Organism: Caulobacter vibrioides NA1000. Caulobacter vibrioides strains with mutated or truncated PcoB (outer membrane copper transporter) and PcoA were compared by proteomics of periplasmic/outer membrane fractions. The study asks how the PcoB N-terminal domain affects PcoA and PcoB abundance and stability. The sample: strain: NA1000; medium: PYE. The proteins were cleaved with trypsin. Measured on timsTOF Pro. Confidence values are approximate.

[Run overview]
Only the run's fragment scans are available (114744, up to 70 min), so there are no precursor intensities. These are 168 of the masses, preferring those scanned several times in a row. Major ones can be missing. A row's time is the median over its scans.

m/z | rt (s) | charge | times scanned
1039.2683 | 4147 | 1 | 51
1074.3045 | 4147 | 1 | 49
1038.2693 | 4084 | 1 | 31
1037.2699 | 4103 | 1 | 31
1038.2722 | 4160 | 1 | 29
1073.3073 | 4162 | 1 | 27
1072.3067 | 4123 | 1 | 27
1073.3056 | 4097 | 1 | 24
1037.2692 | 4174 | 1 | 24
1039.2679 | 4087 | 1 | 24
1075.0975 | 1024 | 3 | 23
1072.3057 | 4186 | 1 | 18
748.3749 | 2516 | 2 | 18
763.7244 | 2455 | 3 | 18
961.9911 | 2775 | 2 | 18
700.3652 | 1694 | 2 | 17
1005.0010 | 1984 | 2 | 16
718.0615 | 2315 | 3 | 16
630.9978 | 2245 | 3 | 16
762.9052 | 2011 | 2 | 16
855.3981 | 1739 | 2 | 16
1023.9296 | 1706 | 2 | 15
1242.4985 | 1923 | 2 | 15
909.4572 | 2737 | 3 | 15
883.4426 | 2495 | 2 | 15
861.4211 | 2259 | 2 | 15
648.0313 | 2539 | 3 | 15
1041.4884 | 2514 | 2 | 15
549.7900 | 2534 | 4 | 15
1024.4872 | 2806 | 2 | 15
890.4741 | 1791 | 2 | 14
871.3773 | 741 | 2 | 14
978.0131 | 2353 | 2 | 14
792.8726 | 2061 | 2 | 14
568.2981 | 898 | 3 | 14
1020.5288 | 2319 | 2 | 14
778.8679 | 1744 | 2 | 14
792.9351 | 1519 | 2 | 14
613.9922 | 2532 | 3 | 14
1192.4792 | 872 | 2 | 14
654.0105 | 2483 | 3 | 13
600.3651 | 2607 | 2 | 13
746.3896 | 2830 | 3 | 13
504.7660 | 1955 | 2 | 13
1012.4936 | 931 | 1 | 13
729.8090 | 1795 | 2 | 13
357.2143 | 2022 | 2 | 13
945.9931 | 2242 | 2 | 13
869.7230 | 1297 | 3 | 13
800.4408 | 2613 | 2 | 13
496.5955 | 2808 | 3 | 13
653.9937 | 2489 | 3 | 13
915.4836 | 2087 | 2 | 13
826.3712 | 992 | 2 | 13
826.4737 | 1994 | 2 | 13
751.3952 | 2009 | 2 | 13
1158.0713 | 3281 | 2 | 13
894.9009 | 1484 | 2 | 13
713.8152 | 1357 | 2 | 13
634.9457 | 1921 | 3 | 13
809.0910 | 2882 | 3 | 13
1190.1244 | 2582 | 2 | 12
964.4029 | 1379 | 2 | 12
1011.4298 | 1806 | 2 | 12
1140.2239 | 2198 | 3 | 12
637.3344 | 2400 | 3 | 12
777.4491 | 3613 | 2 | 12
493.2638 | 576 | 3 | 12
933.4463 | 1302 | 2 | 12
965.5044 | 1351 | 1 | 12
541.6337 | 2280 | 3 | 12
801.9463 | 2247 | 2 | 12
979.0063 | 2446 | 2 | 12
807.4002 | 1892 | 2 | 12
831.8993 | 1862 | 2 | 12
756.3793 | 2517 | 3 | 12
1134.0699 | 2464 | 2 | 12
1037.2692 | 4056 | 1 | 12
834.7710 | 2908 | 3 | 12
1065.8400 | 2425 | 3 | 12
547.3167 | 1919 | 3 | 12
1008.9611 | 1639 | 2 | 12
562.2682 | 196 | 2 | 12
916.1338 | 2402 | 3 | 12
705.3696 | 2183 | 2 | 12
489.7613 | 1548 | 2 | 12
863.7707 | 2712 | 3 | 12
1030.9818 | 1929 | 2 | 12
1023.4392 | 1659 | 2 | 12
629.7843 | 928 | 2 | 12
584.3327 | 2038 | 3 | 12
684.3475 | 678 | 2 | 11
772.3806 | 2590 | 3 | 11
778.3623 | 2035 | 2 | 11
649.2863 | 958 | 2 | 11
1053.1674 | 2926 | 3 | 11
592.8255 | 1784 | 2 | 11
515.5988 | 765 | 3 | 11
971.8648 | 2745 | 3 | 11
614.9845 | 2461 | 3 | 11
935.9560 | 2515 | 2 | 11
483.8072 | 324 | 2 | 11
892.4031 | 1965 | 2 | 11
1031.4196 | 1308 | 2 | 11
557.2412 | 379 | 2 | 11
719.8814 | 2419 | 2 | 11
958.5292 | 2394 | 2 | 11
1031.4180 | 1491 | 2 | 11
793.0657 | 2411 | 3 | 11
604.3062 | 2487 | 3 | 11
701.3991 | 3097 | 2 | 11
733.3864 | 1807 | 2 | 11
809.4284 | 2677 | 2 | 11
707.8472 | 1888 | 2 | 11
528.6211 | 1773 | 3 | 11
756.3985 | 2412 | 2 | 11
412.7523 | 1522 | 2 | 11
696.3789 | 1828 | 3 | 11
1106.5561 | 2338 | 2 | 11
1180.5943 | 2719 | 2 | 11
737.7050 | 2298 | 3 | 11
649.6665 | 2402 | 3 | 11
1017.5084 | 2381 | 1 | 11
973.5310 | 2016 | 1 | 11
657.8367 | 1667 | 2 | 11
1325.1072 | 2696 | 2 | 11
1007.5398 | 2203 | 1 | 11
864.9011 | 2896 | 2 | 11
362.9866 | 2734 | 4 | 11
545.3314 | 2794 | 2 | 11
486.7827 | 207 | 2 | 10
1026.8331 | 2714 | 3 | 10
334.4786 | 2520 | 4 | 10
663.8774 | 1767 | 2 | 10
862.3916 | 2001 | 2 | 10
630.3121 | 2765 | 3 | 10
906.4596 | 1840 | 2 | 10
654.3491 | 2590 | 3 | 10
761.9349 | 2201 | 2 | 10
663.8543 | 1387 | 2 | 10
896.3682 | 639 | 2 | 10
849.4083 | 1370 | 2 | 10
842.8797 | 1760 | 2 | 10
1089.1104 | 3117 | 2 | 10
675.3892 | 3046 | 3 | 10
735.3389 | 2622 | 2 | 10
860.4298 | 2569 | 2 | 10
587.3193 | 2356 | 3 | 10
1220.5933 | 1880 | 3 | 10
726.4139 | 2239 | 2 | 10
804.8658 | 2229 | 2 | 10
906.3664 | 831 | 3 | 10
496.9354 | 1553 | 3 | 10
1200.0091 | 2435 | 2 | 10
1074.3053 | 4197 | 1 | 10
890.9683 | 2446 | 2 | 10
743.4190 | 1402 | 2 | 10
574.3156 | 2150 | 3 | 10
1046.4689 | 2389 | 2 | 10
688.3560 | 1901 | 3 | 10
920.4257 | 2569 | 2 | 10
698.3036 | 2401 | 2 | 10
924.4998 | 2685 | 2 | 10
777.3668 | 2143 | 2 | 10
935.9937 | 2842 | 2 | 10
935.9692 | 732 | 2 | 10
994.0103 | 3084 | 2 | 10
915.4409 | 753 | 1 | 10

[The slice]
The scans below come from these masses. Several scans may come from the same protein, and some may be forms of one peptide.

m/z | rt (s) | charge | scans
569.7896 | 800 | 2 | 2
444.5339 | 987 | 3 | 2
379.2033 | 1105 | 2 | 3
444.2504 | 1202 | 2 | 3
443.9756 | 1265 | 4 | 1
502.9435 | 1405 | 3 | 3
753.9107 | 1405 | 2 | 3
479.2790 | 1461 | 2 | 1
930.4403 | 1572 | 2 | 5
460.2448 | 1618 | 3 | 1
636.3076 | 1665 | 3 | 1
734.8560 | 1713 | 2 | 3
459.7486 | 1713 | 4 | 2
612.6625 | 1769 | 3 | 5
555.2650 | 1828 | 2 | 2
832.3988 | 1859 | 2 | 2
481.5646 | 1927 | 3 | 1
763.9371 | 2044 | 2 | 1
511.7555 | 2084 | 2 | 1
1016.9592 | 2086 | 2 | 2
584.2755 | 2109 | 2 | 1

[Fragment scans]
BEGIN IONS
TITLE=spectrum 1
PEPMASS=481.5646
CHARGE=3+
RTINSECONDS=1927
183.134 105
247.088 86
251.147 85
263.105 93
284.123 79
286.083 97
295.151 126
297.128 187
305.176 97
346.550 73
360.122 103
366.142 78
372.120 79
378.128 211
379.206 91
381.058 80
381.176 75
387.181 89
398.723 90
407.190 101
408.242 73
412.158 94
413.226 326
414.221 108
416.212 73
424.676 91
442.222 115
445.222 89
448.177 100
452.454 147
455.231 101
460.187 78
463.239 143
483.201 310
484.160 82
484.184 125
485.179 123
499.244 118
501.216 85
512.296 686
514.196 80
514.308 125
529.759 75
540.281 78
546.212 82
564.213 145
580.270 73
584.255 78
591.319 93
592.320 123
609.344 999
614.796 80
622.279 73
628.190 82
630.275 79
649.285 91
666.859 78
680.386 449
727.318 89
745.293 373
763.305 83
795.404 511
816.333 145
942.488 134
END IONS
Leading candidate: QAWDFDAPVTHR, probability 99%
From: Lipopolysaccharide biosynthesis protein (CCNA_00667, A0A0H3C6B7)
Annotated peaks: 263.105 DF internal, 284.123 DAP internal, 295.151 y2-NH3+, 305.176 y5++, 378.128 DFD internal, 413.226 y3+, 463.239 y8-NH3++, 483.201 b4-H2O+, 484.184 b4-NH3+, 501.216 b4+, 512.296 y4+, 564.213 WDFD internal, 592.320 y5-NH3+, 609.344 y5+, 630.275 b5-H2O+, 680.386 y6+, 745.293 b6-H2O+, 763.305 b6+, 795.404 y7+, 816.333 b7-H2O+, 942.488 y8+

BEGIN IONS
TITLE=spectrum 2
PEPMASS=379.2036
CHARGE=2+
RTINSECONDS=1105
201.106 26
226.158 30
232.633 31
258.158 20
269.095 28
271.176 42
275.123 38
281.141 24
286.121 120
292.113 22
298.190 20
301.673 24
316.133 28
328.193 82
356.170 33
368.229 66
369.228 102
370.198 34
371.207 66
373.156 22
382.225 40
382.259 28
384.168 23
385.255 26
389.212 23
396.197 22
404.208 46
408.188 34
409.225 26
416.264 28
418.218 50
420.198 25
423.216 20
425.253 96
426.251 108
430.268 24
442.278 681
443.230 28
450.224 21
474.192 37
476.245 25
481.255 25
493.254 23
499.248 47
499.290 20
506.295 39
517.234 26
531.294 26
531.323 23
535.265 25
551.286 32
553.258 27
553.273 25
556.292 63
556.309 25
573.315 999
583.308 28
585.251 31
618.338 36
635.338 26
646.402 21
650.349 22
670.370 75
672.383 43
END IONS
Leading candidate: SPMGPIR, probability 98%
From: Outer membrane protein assembly factor BamA (bamA, A0A0H3C9L0)
Annotated peaks: 271.176 y2-NH3+, 286.121 PMG internal, 316.133 b3+, 368.229 y3-NH3+, 370.198 precursor-H2O++, 373.156 b4+, 385.255 y3+, 425.253 y4-NH3+, 442.278 y4+, 556.292 y5-NH3+, 573.315 y5+, 670.370 y6+

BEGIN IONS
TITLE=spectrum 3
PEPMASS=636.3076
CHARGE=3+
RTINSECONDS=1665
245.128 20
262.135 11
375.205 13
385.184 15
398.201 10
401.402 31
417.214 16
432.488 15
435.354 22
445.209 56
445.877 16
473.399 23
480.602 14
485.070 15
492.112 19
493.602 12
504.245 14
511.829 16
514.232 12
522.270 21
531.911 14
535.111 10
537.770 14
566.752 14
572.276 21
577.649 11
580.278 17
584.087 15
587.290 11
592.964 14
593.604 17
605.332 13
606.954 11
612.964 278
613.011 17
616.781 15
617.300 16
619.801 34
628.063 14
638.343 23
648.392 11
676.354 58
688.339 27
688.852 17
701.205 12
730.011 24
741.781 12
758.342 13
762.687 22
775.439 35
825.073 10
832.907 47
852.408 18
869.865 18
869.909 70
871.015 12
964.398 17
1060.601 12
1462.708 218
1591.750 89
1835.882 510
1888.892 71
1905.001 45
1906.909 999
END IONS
Leading candidate: APFESGVC[Carbamidomethyl]FHVATNKDK, probability 99%
From: Lipoprotein (CCNA_01534, A0A0H3C865)
Annotated peaks: 262.135 y2+, 417.214 a4+, 445.209 b4+, 514.232 b5-H2O+, 566.752 b10++, 580.278 y15+++, 605.332 y5+, 676.354 y6+, 688.339 b7+, 775.439 y7+, 869.909 y15++, 1462.708 y13+, 1591.750 y14+, 1835.882 y16+, 1906.909 precursor+

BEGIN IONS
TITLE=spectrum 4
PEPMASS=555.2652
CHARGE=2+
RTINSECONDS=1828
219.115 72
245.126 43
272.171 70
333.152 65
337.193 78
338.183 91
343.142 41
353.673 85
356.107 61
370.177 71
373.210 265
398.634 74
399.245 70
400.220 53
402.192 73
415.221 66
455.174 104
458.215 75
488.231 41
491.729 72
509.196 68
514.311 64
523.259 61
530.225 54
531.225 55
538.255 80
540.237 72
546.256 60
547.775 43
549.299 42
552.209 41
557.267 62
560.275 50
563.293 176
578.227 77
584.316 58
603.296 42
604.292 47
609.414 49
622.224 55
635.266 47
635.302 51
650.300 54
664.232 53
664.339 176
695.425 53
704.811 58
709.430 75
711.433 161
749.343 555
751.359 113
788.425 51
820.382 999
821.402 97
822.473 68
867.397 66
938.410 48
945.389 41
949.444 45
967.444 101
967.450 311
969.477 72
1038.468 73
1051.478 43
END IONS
Leading candidate: AAFANFDPEK, probability 99%
From: DNA-3-methyladenine glycosylase I (CCNA_00386, A0A0H3C566)
Annotated peaks: 333.152 FAN internal, 373.210 y3+, 488.231 y4+, 546.256 precursor-H2O++, 604.292 b6-H2O+, 635.302 y5+, 749.343 y6+, 820.382 y7+, 949.444 y8-H2O+, 967.450 y8+

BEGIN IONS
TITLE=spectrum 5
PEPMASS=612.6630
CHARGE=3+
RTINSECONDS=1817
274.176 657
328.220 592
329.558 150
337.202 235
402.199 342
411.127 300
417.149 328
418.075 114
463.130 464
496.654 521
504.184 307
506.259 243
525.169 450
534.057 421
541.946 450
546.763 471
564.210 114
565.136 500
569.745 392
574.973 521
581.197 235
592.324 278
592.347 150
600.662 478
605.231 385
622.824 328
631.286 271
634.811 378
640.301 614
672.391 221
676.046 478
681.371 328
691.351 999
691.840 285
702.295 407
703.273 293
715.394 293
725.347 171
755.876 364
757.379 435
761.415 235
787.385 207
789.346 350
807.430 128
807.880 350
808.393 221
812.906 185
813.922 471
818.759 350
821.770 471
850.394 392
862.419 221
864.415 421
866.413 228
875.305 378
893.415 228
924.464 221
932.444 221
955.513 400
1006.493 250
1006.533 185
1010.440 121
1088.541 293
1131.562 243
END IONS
Leading candidate: IVIEHLDADPEKVTEK, probability 90%
From: Acyl carrier protein (acpP, B8GVP4)
Annotated peaks: 541.946 y14+++, 574.973 y15+++, 592.347 b5+, 622.824 y11++, 691.351 y12++, 715.394 y6-H2O+, 755.876 y13++, 1006.533 b9+, 1131.562 y10+

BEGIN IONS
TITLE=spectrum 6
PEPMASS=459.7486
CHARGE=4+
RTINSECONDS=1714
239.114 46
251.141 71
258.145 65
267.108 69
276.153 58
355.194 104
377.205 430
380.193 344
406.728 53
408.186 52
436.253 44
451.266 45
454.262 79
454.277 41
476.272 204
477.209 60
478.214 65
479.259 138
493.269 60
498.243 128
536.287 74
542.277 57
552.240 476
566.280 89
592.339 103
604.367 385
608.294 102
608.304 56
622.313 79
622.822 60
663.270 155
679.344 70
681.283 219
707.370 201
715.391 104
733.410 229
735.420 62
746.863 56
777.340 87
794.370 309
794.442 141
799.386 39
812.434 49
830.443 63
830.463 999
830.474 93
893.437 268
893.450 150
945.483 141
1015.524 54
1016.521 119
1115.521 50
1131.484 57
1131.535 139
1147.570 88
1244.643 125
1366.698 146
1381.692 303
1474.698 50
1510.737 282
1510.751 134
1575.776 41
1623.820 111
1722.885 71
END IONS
Leading candidate: IVIEHLDADPEKVTEK, probability 99%
From: Acyl carrier protein (acpP, B8GVP4)
Annotated peaks: 239.114 EH-CO internal, 258.145 y2-H2O+, 267.108 EH internal, 276.153 y2+, 377.205 y3+, 380.193 IEH internal, 406.728 y7-H2O++, 454.262 PEKV internal, 476.272 y4+, 479.259 VIEH internal, 566.280 y10++, 592.339 b5+, 604.367 y5+, 622.822 y11++, 715.391 y6-H2O+, 733.410 y6+, 746.863 y13-H2O++, 830.463 y7+, 945.483 y8+, 1016.521 y9+, 1131.535 y10+, 1244.643 y11+, 1381.692 y12+, 1510.737 y13+, 1623.820 y14+, 1722.885 y15+

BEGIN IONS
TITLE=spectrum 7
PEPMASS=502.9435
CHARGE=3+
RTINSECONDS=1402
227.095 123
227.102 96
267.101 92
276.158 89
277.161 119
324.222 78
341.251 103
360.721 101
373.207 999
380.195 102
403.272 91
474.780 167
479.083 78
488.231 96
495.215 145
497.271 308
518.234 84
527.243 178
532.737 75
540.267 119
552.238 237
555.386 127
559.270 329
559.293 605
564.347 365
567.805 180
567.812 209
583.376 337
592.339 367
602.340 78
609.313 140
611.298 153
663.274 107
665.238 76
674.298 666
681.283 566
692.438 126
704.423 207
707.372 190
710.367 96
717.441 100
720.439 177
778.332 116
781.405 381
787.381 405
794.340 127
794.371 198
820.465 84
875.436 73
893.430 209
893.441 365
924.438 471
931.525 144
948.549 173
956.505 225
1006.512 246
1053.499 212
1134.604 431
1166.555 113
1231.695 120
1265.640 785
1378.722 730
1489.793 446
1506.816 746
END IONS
Leading candidate: KIVIEHLDADPEK, probability 99%
From: Acyl carrier protein (acpP, B8GVP4)
Annotated peaks: 227.102 PE internal, 276.158 y2+, 324.222 b3-NH3+, 341.251 b3+, 360.721 b6++, 373.207 y3+, 380.195 IEH internal, 474.780 b8++, 488.231 y4+, 495.215 EHLD internal, 497.271 precursor-NH3+++, 518.234 y9-H2O++, 527.243 y9++, 555.386 a5+, 559.270 y5+, 559.293 b10-NH3++, 567.812 b10++, 583.376 b5+, 674.298 y6+, 720.439 b6+, 787.381 y7+, 924.438 y8+, 931.525 b8-NH3+, 948.549 b8+, 1053.499 y9+, 1134.604 b10+, 1166.555 y10+, 1265.640 y11+, 1378.722 y12+, 1506.816 precursor+

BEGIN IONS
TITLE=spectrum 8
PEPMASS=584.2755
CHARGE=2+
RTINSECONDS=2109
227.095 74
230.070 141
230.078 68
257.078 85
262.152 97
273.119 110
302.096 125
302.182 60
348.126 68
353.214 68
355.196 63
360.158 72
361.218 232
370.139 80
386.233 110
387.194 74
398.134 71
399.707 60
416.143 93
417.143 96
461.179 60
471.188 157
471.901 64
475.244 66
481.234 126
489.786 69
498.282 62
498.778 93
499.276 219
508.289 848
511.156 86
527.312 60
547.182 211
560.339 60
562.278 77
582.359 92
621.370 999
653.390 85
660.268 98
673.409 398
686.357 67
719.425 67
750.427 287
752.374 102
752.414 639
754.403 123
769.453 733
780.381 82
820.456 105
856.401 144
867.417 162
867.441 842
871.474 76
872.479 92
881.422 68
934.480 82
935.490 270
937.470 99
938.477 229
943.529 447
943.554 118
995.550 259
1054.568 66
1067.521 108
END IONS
Leading candidate: GGDADMLFVSR, probability 99%
From: Lipopolysaccharide biosynthesis protein (CCNA_00667, A0A0H3C6B7)
Annotated peaks: 230.078 b3+, 262.152 y2+, 302.182 y5-H2O++, 360.158 DML internal, 361.218 y3+, 398.134 b5-H2O+, 416.143 b5+, 508.289 y4+, 547.182 b6+, 621.370 y5+, 660.268 b7+, 752.414 y6+, 867.441 y7+, 938.477 y8+

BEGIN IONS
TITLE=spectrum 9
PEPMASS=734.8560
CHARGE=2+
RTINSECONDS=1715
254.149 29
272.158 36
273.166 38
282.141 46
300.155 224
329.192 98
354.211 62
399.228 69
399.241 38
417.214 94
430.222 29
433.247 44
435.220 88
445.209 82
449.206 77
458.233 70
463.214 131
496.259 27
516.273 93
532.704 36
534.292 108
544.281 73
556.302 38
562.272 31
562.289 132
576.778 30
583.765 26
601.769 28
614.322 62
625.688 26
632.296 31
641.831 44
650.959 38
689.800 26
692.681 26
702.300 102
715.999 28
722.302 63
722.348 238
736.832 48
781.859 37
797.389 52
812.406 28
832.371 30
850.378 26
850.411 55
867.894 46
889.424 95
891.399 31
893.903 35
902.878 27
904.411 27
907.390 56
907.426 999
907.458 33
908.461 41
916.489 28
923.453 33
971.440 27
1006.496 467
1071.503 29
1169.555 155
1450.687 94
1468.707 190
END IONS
Leading candidate: EGIYVGQTYEGPR, probability 99%
From: Lipoprotein (CCNA_01534, A0A0H3C865)
Annotated peaks: 272.158 a3+, 282.141 b3-H2O+, 300.155 b3+, 329.192 y3+, 433.247 GIYV internal, 435.220 a4+, 445.209 b4-H2O+, 458.233 y4+, 463.214 b4+, 534.292 a5+, 544.281 b5-H2O+, 562.289 b5+, 576.778 y10-NH3++, 641.831 y11++, 722.348 y6+, 850.411 y7+, 889.424 y8-H2O+, 907.426 y8+, 1006.496 y9+, 1169.555 y10+, 1468.707 precursor+

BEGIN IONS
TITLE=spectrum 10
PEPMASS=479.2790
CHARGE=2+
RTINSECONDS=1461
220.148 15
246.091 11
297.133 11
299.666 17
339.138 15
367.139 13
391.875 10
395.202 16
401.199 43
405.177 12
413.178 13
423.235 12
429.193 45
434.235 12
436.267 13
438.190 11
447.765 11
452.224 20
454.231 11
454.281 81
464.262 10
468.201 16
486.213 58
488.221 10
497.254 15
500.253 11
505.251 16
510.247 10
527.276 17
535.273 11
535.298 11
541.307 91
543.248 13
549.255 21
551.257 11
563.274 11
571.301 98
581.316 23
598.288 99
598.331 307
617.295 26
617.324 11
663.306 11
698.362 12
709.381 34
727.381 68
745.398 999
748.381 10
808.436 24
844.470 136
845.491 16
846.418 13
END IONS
Leading candidate: LVFGSHGLK, probability 99%
From: NAD(P)H-quinone reductase (CCNA_00279, A0A0H3C375)
Annotated peaks: 299.666 y6++, 339.138 GSHG internal, 395.202 SHGL internal, 436.267 y4-H2O+, 454.281 y4+, 541.307 y5+, 598.331 y6+, 698.362 b7+, 727.381 y7-H2O+, 745.398 y7+, 844.470 y8+

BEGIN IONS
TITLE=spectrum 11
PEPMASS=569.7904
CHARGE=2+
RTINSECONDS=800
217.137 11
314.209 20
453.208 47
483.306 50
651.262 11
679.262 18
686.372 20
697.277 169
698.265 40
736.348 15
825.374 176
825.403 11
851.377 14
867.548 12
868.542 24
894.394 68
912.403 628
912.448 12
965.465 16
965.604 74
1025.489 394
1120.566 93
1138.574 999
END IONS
Leading candidate: ILSKEDYDR, probability 99%
From: Outer membrane protein assembly factor BamA (bamA, A0A0H3C9L0)
Annotated peaks: 314.209 b3+, 453.208 y3+, 679.262 y5-H2O+, 686.372 b6+, 697.277 y5+, 825.374 y6+, 894.394 y7-H2O+, 912.403 y7+, 1025.489 y8+, 1138.574 precursor+

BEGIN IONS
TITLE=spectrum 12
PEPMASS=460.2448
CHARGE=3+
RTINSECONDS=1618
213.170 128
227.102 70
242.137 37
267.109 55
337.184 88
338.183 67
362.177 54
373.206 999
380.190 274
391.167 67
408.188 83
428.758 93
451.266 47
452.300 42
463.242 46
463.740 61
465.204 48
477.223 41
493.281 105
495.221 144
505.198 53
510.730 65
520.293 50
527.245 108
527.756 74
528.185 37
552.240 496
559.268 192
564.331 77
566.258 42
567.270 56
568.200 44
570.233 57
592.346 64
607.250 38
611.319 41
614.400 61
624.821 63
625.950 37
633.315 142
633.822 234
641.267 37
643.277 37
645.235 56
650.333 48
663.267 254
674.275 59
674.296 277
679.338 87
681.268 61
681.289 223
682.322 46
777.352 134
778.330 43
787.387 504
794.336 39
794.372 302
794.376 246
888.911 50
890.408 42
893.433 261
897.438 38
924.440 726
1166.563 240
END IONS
Compared with scan 7, the neutral mass is about 128.10 Da lighter. Shared peaks include scan 7's y3+, y5+, y6+, y7+, y8+, y9++ and y10+. Shifted by that mass: that scan's b6+ to 592.346 (b5+ here).
Leading candidate: IVIEHLDADPEK, probability 99%
From: Acyl carrier protein (acpP, B8GVP4)
Annotated peaks: 373.206 y3+, 380.190 IEH internal, 495.221 EHLD internal, 527.245 y9++, 559.268 y5+, 592.346 b5+, 633.315 y11++, 674.296 y6+, 787.387 y7+, 924.440 y8+, 1166.563 y10+

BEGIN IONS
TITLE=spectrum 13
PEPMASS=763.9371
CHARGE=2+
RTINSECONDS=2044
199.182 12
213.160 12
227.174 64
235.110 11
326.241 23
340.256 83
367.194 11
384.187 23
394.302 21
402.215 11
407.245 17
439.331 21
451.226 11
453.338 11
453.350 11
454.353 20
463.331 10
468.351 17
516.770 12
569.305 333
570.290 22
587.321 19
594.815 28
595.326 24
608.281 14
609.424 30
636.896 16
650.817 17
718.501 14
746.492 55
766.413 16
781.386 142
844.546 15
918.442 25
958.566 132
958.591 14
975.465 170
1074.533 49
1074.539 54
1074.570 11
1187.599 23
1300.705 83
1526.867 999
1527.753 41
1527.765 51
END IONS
Leading candidate: ILILVGHPDPAPER, probability 99%
From: NAD(P)H-quinone reductase (CCNA_00279, A0A0H3C375)
Annotated peaks: 199.182 a2+, 213.160 LV internal, 227.174 b2+, 326.241 ILV internal, 340.256 b3+, 384.187 y3-NH3+, 439.331 LILV internal, 453.338 b4+, 569.305 y5+, 609.424 b6+, 718.501 a7+, 746.492 b7+, 781.386 y7+, 918.442 y8+, 958.566 b9+, 975.465 y9+, 1074.533 y10+, 1187.599 y11+, 1300.705 y12+, 1526.867 precursor+

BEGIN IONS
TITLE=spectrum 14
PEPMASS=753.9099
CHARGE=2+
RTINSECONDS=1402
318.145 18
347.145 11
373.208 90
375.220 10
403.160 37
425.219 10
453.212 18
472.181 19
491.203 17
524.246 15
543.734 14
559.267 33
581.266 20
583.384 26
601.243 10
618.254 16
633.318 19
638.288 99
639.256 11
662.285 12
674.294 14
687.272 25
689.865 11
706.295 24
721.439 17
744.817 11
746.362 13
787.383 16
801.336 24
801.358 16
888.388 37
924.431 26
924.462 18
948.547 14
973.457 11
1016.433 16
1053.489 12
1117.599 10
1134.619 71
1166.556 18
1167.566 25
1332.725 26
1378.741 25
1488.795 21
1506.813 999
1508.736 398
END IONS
Same neutral mass as scan 7, in a different charge state and at about the same time. Recurring here: that scan's y3+, y5+, y6+, y7+, y8+, y9+, y10+ and y12+.
Leading candidate: KIVIEHLDADPEK, probability 99%
From: Acyl carrier protein (acpP, B8GVP4)
Annotated peaks: 373.208 y3+, 559.267 y5+, 583.384 b5+, 633.318 y11++, 674.294 y6+, 689.865 y12++, 787.383 y7+, 924.431 y8+, 948.547 b8+, 1053.489 y9+, 1117.599 b10-NH3+, 1134.619 b10+, 1166.556 y10+, 1167.566 y10+ M+1, 1378.741 y12+, 1506.813 precursor+

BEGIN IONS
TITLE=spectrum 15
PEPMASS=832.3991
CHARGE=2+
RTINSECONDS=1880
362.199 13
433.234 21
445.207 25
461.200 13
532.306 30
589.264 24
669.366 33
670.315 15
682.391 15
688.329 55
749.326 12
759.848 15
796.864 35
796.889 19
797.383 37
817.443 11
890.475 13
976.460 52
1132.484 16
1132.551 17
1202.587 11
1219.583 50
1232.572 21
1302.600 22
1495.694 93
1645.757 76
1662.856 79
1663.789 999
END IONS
Compared with scan 3, this peptide measures about 243.12 Da lighter. Shared peaks include scan 3's b4+ and b7+. Shifted by that mass: that scan's y6+ to 433.234 (y4+ here), y13+ to 1219.583 (y11+ here).
Leading candidate: APFESGVC[Carbamidomethyl]FHVATNK, probability 99%
From: Lipoprotein (CCNA_01534, A0A0H3C865)
Annotated peaks: 362.199 y3+, 433.234 y4+, 445.207 b4+, 461.200 PFES internal, 532.306 y5+, 589.264 b6+, 669.366 y6+, 670.315 b7-H2O+, 688.329 b7+, 976.460 y8+, 1132.484 b10+, 1132.551 y10+, 1219.583 y11+, 1302.600 b12+, 1495.694 y13+, 1663.789 precursor+

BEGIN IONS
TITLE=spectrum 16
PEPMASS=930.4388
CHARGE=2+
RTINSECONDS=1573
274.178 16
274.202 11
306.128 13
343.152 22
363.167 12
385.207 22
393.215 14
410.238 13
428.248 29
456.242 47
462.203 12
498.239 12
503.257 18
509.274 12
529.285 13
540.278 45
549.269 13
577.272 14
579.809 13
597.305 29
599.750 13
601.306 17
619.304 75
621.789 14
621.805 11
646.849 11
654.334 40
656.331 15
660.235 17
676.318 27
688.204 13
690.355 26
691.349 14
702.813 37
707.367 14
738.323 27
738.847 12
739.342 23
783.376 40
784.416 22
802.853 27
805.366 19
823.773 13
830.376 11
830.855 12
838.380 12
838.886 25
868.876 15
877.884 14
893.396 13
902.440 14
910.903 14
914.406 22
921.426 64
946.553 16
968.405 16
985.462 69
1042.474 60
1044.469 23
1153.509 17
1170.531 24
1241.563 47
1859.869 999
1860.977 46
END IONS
Leading candidate: ALAEAYAQGAMEGGHEVR, probability 99%
From: NAD(P)H-quinone reductase (CCNA_00279, A0A0H3C375)
Annotated peaks: 363.167 YAQ internal, 385.207 b4+, 428.248 a5+, 456.242 b5+, 540.278 y4+, 597.305 y5+, 601.306 b6-H2O+, 619.304 b6+, 654.334 y6+, 690.355 b7+, 702.813 y13++, 783.376 y7+, 802.853 y15++, 838.380 y16++, 914.406 y8+, 921.426 precursor-H2O++, 985.462 y9+, 1042.474 y10+, 1153.509 y11-NH3+, 1170.531 y11+, 1241.563 y12+, 1859.869 precursor+

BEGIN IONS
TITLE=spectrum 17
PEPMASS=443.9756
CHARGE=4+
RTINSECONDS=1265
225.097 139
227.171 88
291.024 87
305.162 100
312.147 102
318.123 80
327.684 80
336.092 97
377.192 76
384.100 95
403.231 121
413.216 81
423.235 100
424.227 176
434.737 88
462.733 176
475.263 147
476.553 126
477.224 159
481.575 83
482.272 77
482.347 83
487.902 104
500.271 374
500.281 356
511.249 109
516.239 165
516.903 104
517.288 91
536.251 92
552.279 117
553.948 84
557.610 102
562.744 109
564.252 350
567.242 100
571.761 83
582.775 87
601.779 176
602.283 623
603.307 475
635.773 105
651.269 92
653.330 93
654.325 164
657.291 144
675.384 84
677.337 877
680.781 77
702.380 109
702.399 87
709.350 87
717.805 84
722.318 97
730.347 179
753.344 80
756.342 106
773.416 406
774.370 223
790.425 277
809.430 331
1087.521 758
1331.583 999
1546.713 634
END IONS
Relative to scan 11, this peptide measures about 634.31 Da heavier. Shifted by that mass: scan 11's y3+ to 1087.521 (y8+ here), y5+ to 1331.583 (y10+ here), y7+ to 1546.713 (y12+ here).
Leading candidate: ILSKEDYDRTETFR, probability 99%
From: Outer membrane protein assembly factor BamA (bamA, A0A0H3C9L0)
Annotated peaks: 227.171 b2+, 305.162 y2-NH3+, 423.235 y3+, 462.733 y7++, 516.239 y12+++, 536.251 YDRT internal, 552.279 y4+, 553.948 y13+++, 601.779 y9++, 653.330 y5+, 657.291 y10-H2O++, 730.347 y11++, 809.430 y6+, 1087.521 y8+, 1331.583 y10+, 1546.713 y12+

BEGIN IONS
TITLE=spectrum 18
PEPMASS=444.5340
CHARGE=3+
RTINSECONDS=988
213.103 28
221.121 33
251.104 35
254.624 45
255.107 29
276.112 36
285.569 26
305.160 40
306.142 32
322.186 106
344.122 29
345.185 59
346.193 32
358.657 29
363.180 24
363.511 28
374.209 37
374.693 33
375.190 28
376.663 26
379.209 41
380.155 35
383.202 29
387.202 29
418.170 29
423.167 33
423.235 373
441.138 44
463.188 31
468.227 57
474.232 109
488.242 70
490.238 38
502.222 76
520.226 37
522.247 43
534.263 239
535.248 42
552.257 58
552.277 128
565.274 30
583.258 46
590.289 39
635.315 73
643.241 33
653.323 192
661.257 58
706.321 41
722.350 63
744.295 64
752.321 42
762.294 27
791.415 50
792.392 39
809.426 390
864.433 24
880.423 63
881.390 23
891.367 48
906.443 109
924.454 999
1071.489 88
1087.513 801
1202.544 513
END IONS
Relative to scan 17, the neutral mass is about 441.29 Da lighter. Recurring here: that scan's y3+, y4+, y5+, y6+ and y8+.
Leading candidate: EDYDRTETFR, probability 99%
From: Outer membrane protein assembly factor BamA (bamA, A0A0H3C9L0)
Annotated peaks: 305.160 y2-NH3+, 322.186 y2+, 423.235 y3+, 488.242 RTET internal, 502.222 DRTE internal, 534.263 y4-H2O+, 535.248 y4-NH3+, 552.277 y4+, 635.315 y5-H2O+, 653.323 y5+, 661.257 b5-H2O+, 791.415 y6-H2O+, 792.392 y6-NH3+, 809.426 y6+, 906.443 y7-H2O+, 924.454 y7+, 1087.513 y8+, 1202.544 y9+

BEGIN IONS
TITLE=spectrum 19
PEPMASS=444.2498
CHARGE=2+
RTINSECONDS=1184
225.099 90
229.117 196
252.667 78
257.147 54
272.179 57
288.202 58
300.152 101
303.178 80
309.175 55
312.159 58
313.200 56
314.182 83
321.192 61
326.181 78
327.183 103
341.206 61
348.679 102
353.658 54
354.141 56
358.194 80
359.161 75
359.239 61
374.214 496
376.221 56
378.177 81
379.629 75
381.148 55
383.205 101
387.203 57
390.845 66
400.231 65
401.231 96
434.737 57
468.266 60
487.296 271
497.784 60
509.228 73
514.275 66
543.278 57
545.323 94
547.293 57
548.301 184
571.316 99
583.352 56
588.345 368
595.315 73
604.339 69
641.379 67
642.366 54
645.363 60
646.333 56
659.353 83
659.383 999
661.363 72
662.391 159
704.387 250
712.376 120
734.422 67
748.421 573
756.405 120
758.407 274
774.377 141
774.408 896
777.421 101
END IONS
Leading candidate: IDATIAGAR, probability 99%
From: DNA-3-methyladenine glycosylase I (CCNA_00386, A0A0H3C566)
Annotated peaks: 229.117 b2+, 300.152 b3+, 303.178 y3+, 321.192 y7-H2O++, 374.214 y4+, 487.296 y5+, 571.316 y6-NH3+, 588.345 y6+, 641.379 y7-H2O+, 642.366 y7-NH3+, 659.383 y7+, 756.405 y8-H2O+, 774.408 y8+

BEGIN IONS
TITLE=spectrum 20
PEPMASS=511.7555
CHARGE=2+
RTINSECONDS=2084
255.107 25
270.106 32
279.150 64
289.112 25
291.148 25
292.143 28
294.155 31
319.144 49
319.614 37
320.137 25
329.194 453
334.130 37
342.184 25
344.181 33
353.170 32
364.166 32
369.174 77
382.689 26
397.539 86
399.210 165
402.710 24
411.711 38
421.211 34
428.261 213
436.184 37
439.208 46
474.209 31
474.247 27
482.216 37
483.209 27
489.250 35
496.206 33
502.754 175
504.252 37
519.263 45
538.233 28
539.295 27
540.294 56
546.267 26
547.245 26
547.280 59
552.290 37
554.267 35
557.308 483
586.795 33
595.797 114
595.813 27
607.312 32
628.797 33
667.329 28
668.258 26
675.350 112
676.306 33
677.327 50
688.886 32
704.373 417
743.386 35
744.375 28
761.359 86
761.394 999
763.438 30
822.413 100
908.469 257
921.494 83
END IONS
Leading candidate: GGFGFEVGPR, probability 99%
From: NAD(P)H-quinone reductase (CCNA_00279, A0A0H3C375)
Annotated peaks: 291.148 a4+, 319.144 b4+, 329.194 y3+, 344.181 y6-NH3++, 428.261 y4+, 474.247 y9-H2O++, 502.754 precursor-H2O++, 539.295 y5-H2O+, 557.308 y5+, 676.306 b7-H2O+, 704.373 y6+, 743.386 y7-H2O+, 744.375 y7-NH3+, 761.394 y7+, 908.469 y8+

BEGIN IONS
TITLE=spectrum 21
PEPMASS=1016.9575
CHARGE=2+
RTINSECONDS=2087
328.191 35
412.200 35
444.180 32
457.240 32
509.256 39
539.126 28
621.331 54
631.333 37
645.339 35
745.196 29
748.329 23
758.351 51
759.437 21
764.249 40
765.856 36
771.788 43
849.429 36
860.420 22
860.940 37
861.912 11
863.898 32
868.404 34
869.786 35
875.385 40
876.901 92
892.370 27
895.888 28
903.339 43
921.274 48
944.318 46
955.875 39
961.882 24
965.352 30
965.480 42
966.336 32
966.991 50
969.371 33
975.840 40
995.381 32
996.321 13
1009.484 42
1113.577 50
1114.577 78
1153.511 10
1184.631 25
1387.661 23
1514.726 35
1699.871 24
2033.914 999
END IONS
Leading candidate: no confident match

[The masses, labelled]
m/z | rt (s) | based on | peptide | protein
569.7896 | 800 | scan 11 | ILSKEDYDR | bamA
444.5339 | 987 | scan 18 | EDYDRTETFR | bamA
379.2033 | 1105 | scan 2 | SPMGPIR | bamA
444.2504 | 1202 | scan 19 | IDATIAGAR | DNA-3-methyladenine glycosylase I (A0A0H3C566)
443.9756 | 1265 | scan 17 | ILSKEDYDRTETFR | bamA
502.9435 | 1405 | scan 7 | KIVIEHLDADPEK | acpP
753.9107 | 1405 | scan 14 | KIVIEHLDADPEK | acpP
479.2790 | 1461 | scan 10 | LVFGSHGLK | NAD(P)H-quinone reductase (A0A0H3C375)
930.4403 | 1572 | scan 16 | ALAEAYAQGAMEGGHEVR | NAD(P)H-quinone reductase (A0A0H3C375)
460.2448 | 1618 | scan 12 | IVIEHLDADPEK | acpP
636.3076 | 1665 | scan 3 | APFESGVC[Carbamidomethyl]FHVATNKDK | Lipoprotein (A0A0H3C865)
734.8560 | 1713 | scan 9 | EGIYVGQTYEGPR | Lipoprotein (A0A0H3C865)
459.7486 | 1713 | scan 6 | IVIEHLDADPEKVTEK | acpP
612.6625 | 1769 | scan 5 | IVIEHLDADPEKVTEK | acpP
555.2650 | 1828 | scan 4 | AAFANFDPEK | DNA-3-methyladenine glycosylase I (A0A0H3C566)
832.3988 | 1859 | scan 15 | APFESGVC[Carbamidomethyl]FHVATNK | Lipoprotein (A0A0H3C865)
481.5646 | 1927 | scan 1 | QAWDFDAPVTHR | Lipopolysaccharide biosynthesis protein (A0A0H3C6B7)
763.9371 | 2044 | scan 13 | ILILVGHPDPAPER | NAD(P)H-quinone reductase (A0A0H3C375)
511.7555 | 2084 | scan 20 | GGFGFEVGPR | NAD(P)H-quinone reductase (A0A0H3C375)
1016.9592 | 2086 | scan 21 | not assigned | -
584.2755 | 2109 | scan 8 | GGDADMLFVSR | Lipopolysaccharide biosynthesis protein (A0A0H3C6B7)

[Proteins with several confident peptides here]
- Scans 1 and 8: 2 peptides of Lipopolysaccharide biosynthesis protein (CCNA_00667, A0A0H3C6B7). These scans cover residues 110-121 and 229-239 of its 394 residues.
- Scans 2, 11, 17 and 18: 4 peptides of Outer membrane protein assembly factor BamA (bamA, A0A0H3C9L0). These scans cover residues 754-760 and 766-779 of its 787 residues.
- Scans 3, 9 and 15: 3 peptides of Lipoprotein (CCNA_01534, A0A0H3C865). These scans cover residues 27-43 and 96-108 of its 132 residues.
- Scans 4 and 19: 2 peptides of DNA-3-methyladenine glycosylase I (CCNA_00386, A0A0H3C566). These scans cover residues 63-72 and 97-105 of its 195 residues.
- Scans 5, 6, 7, 12 and 14: 3 peptides of Acyl carrier protein (acpP, B8GVP4). These scans cover residues 10-26 of its 78 residues.
- Scans 10, 13, 16 and 20: 4 peptides of NAD(P)H-quinone reductase (CCNA_00279, A0A0H3C375). These scans cover residues 8-21, 25-42, 107-116 and 142-150 of its 196 residues.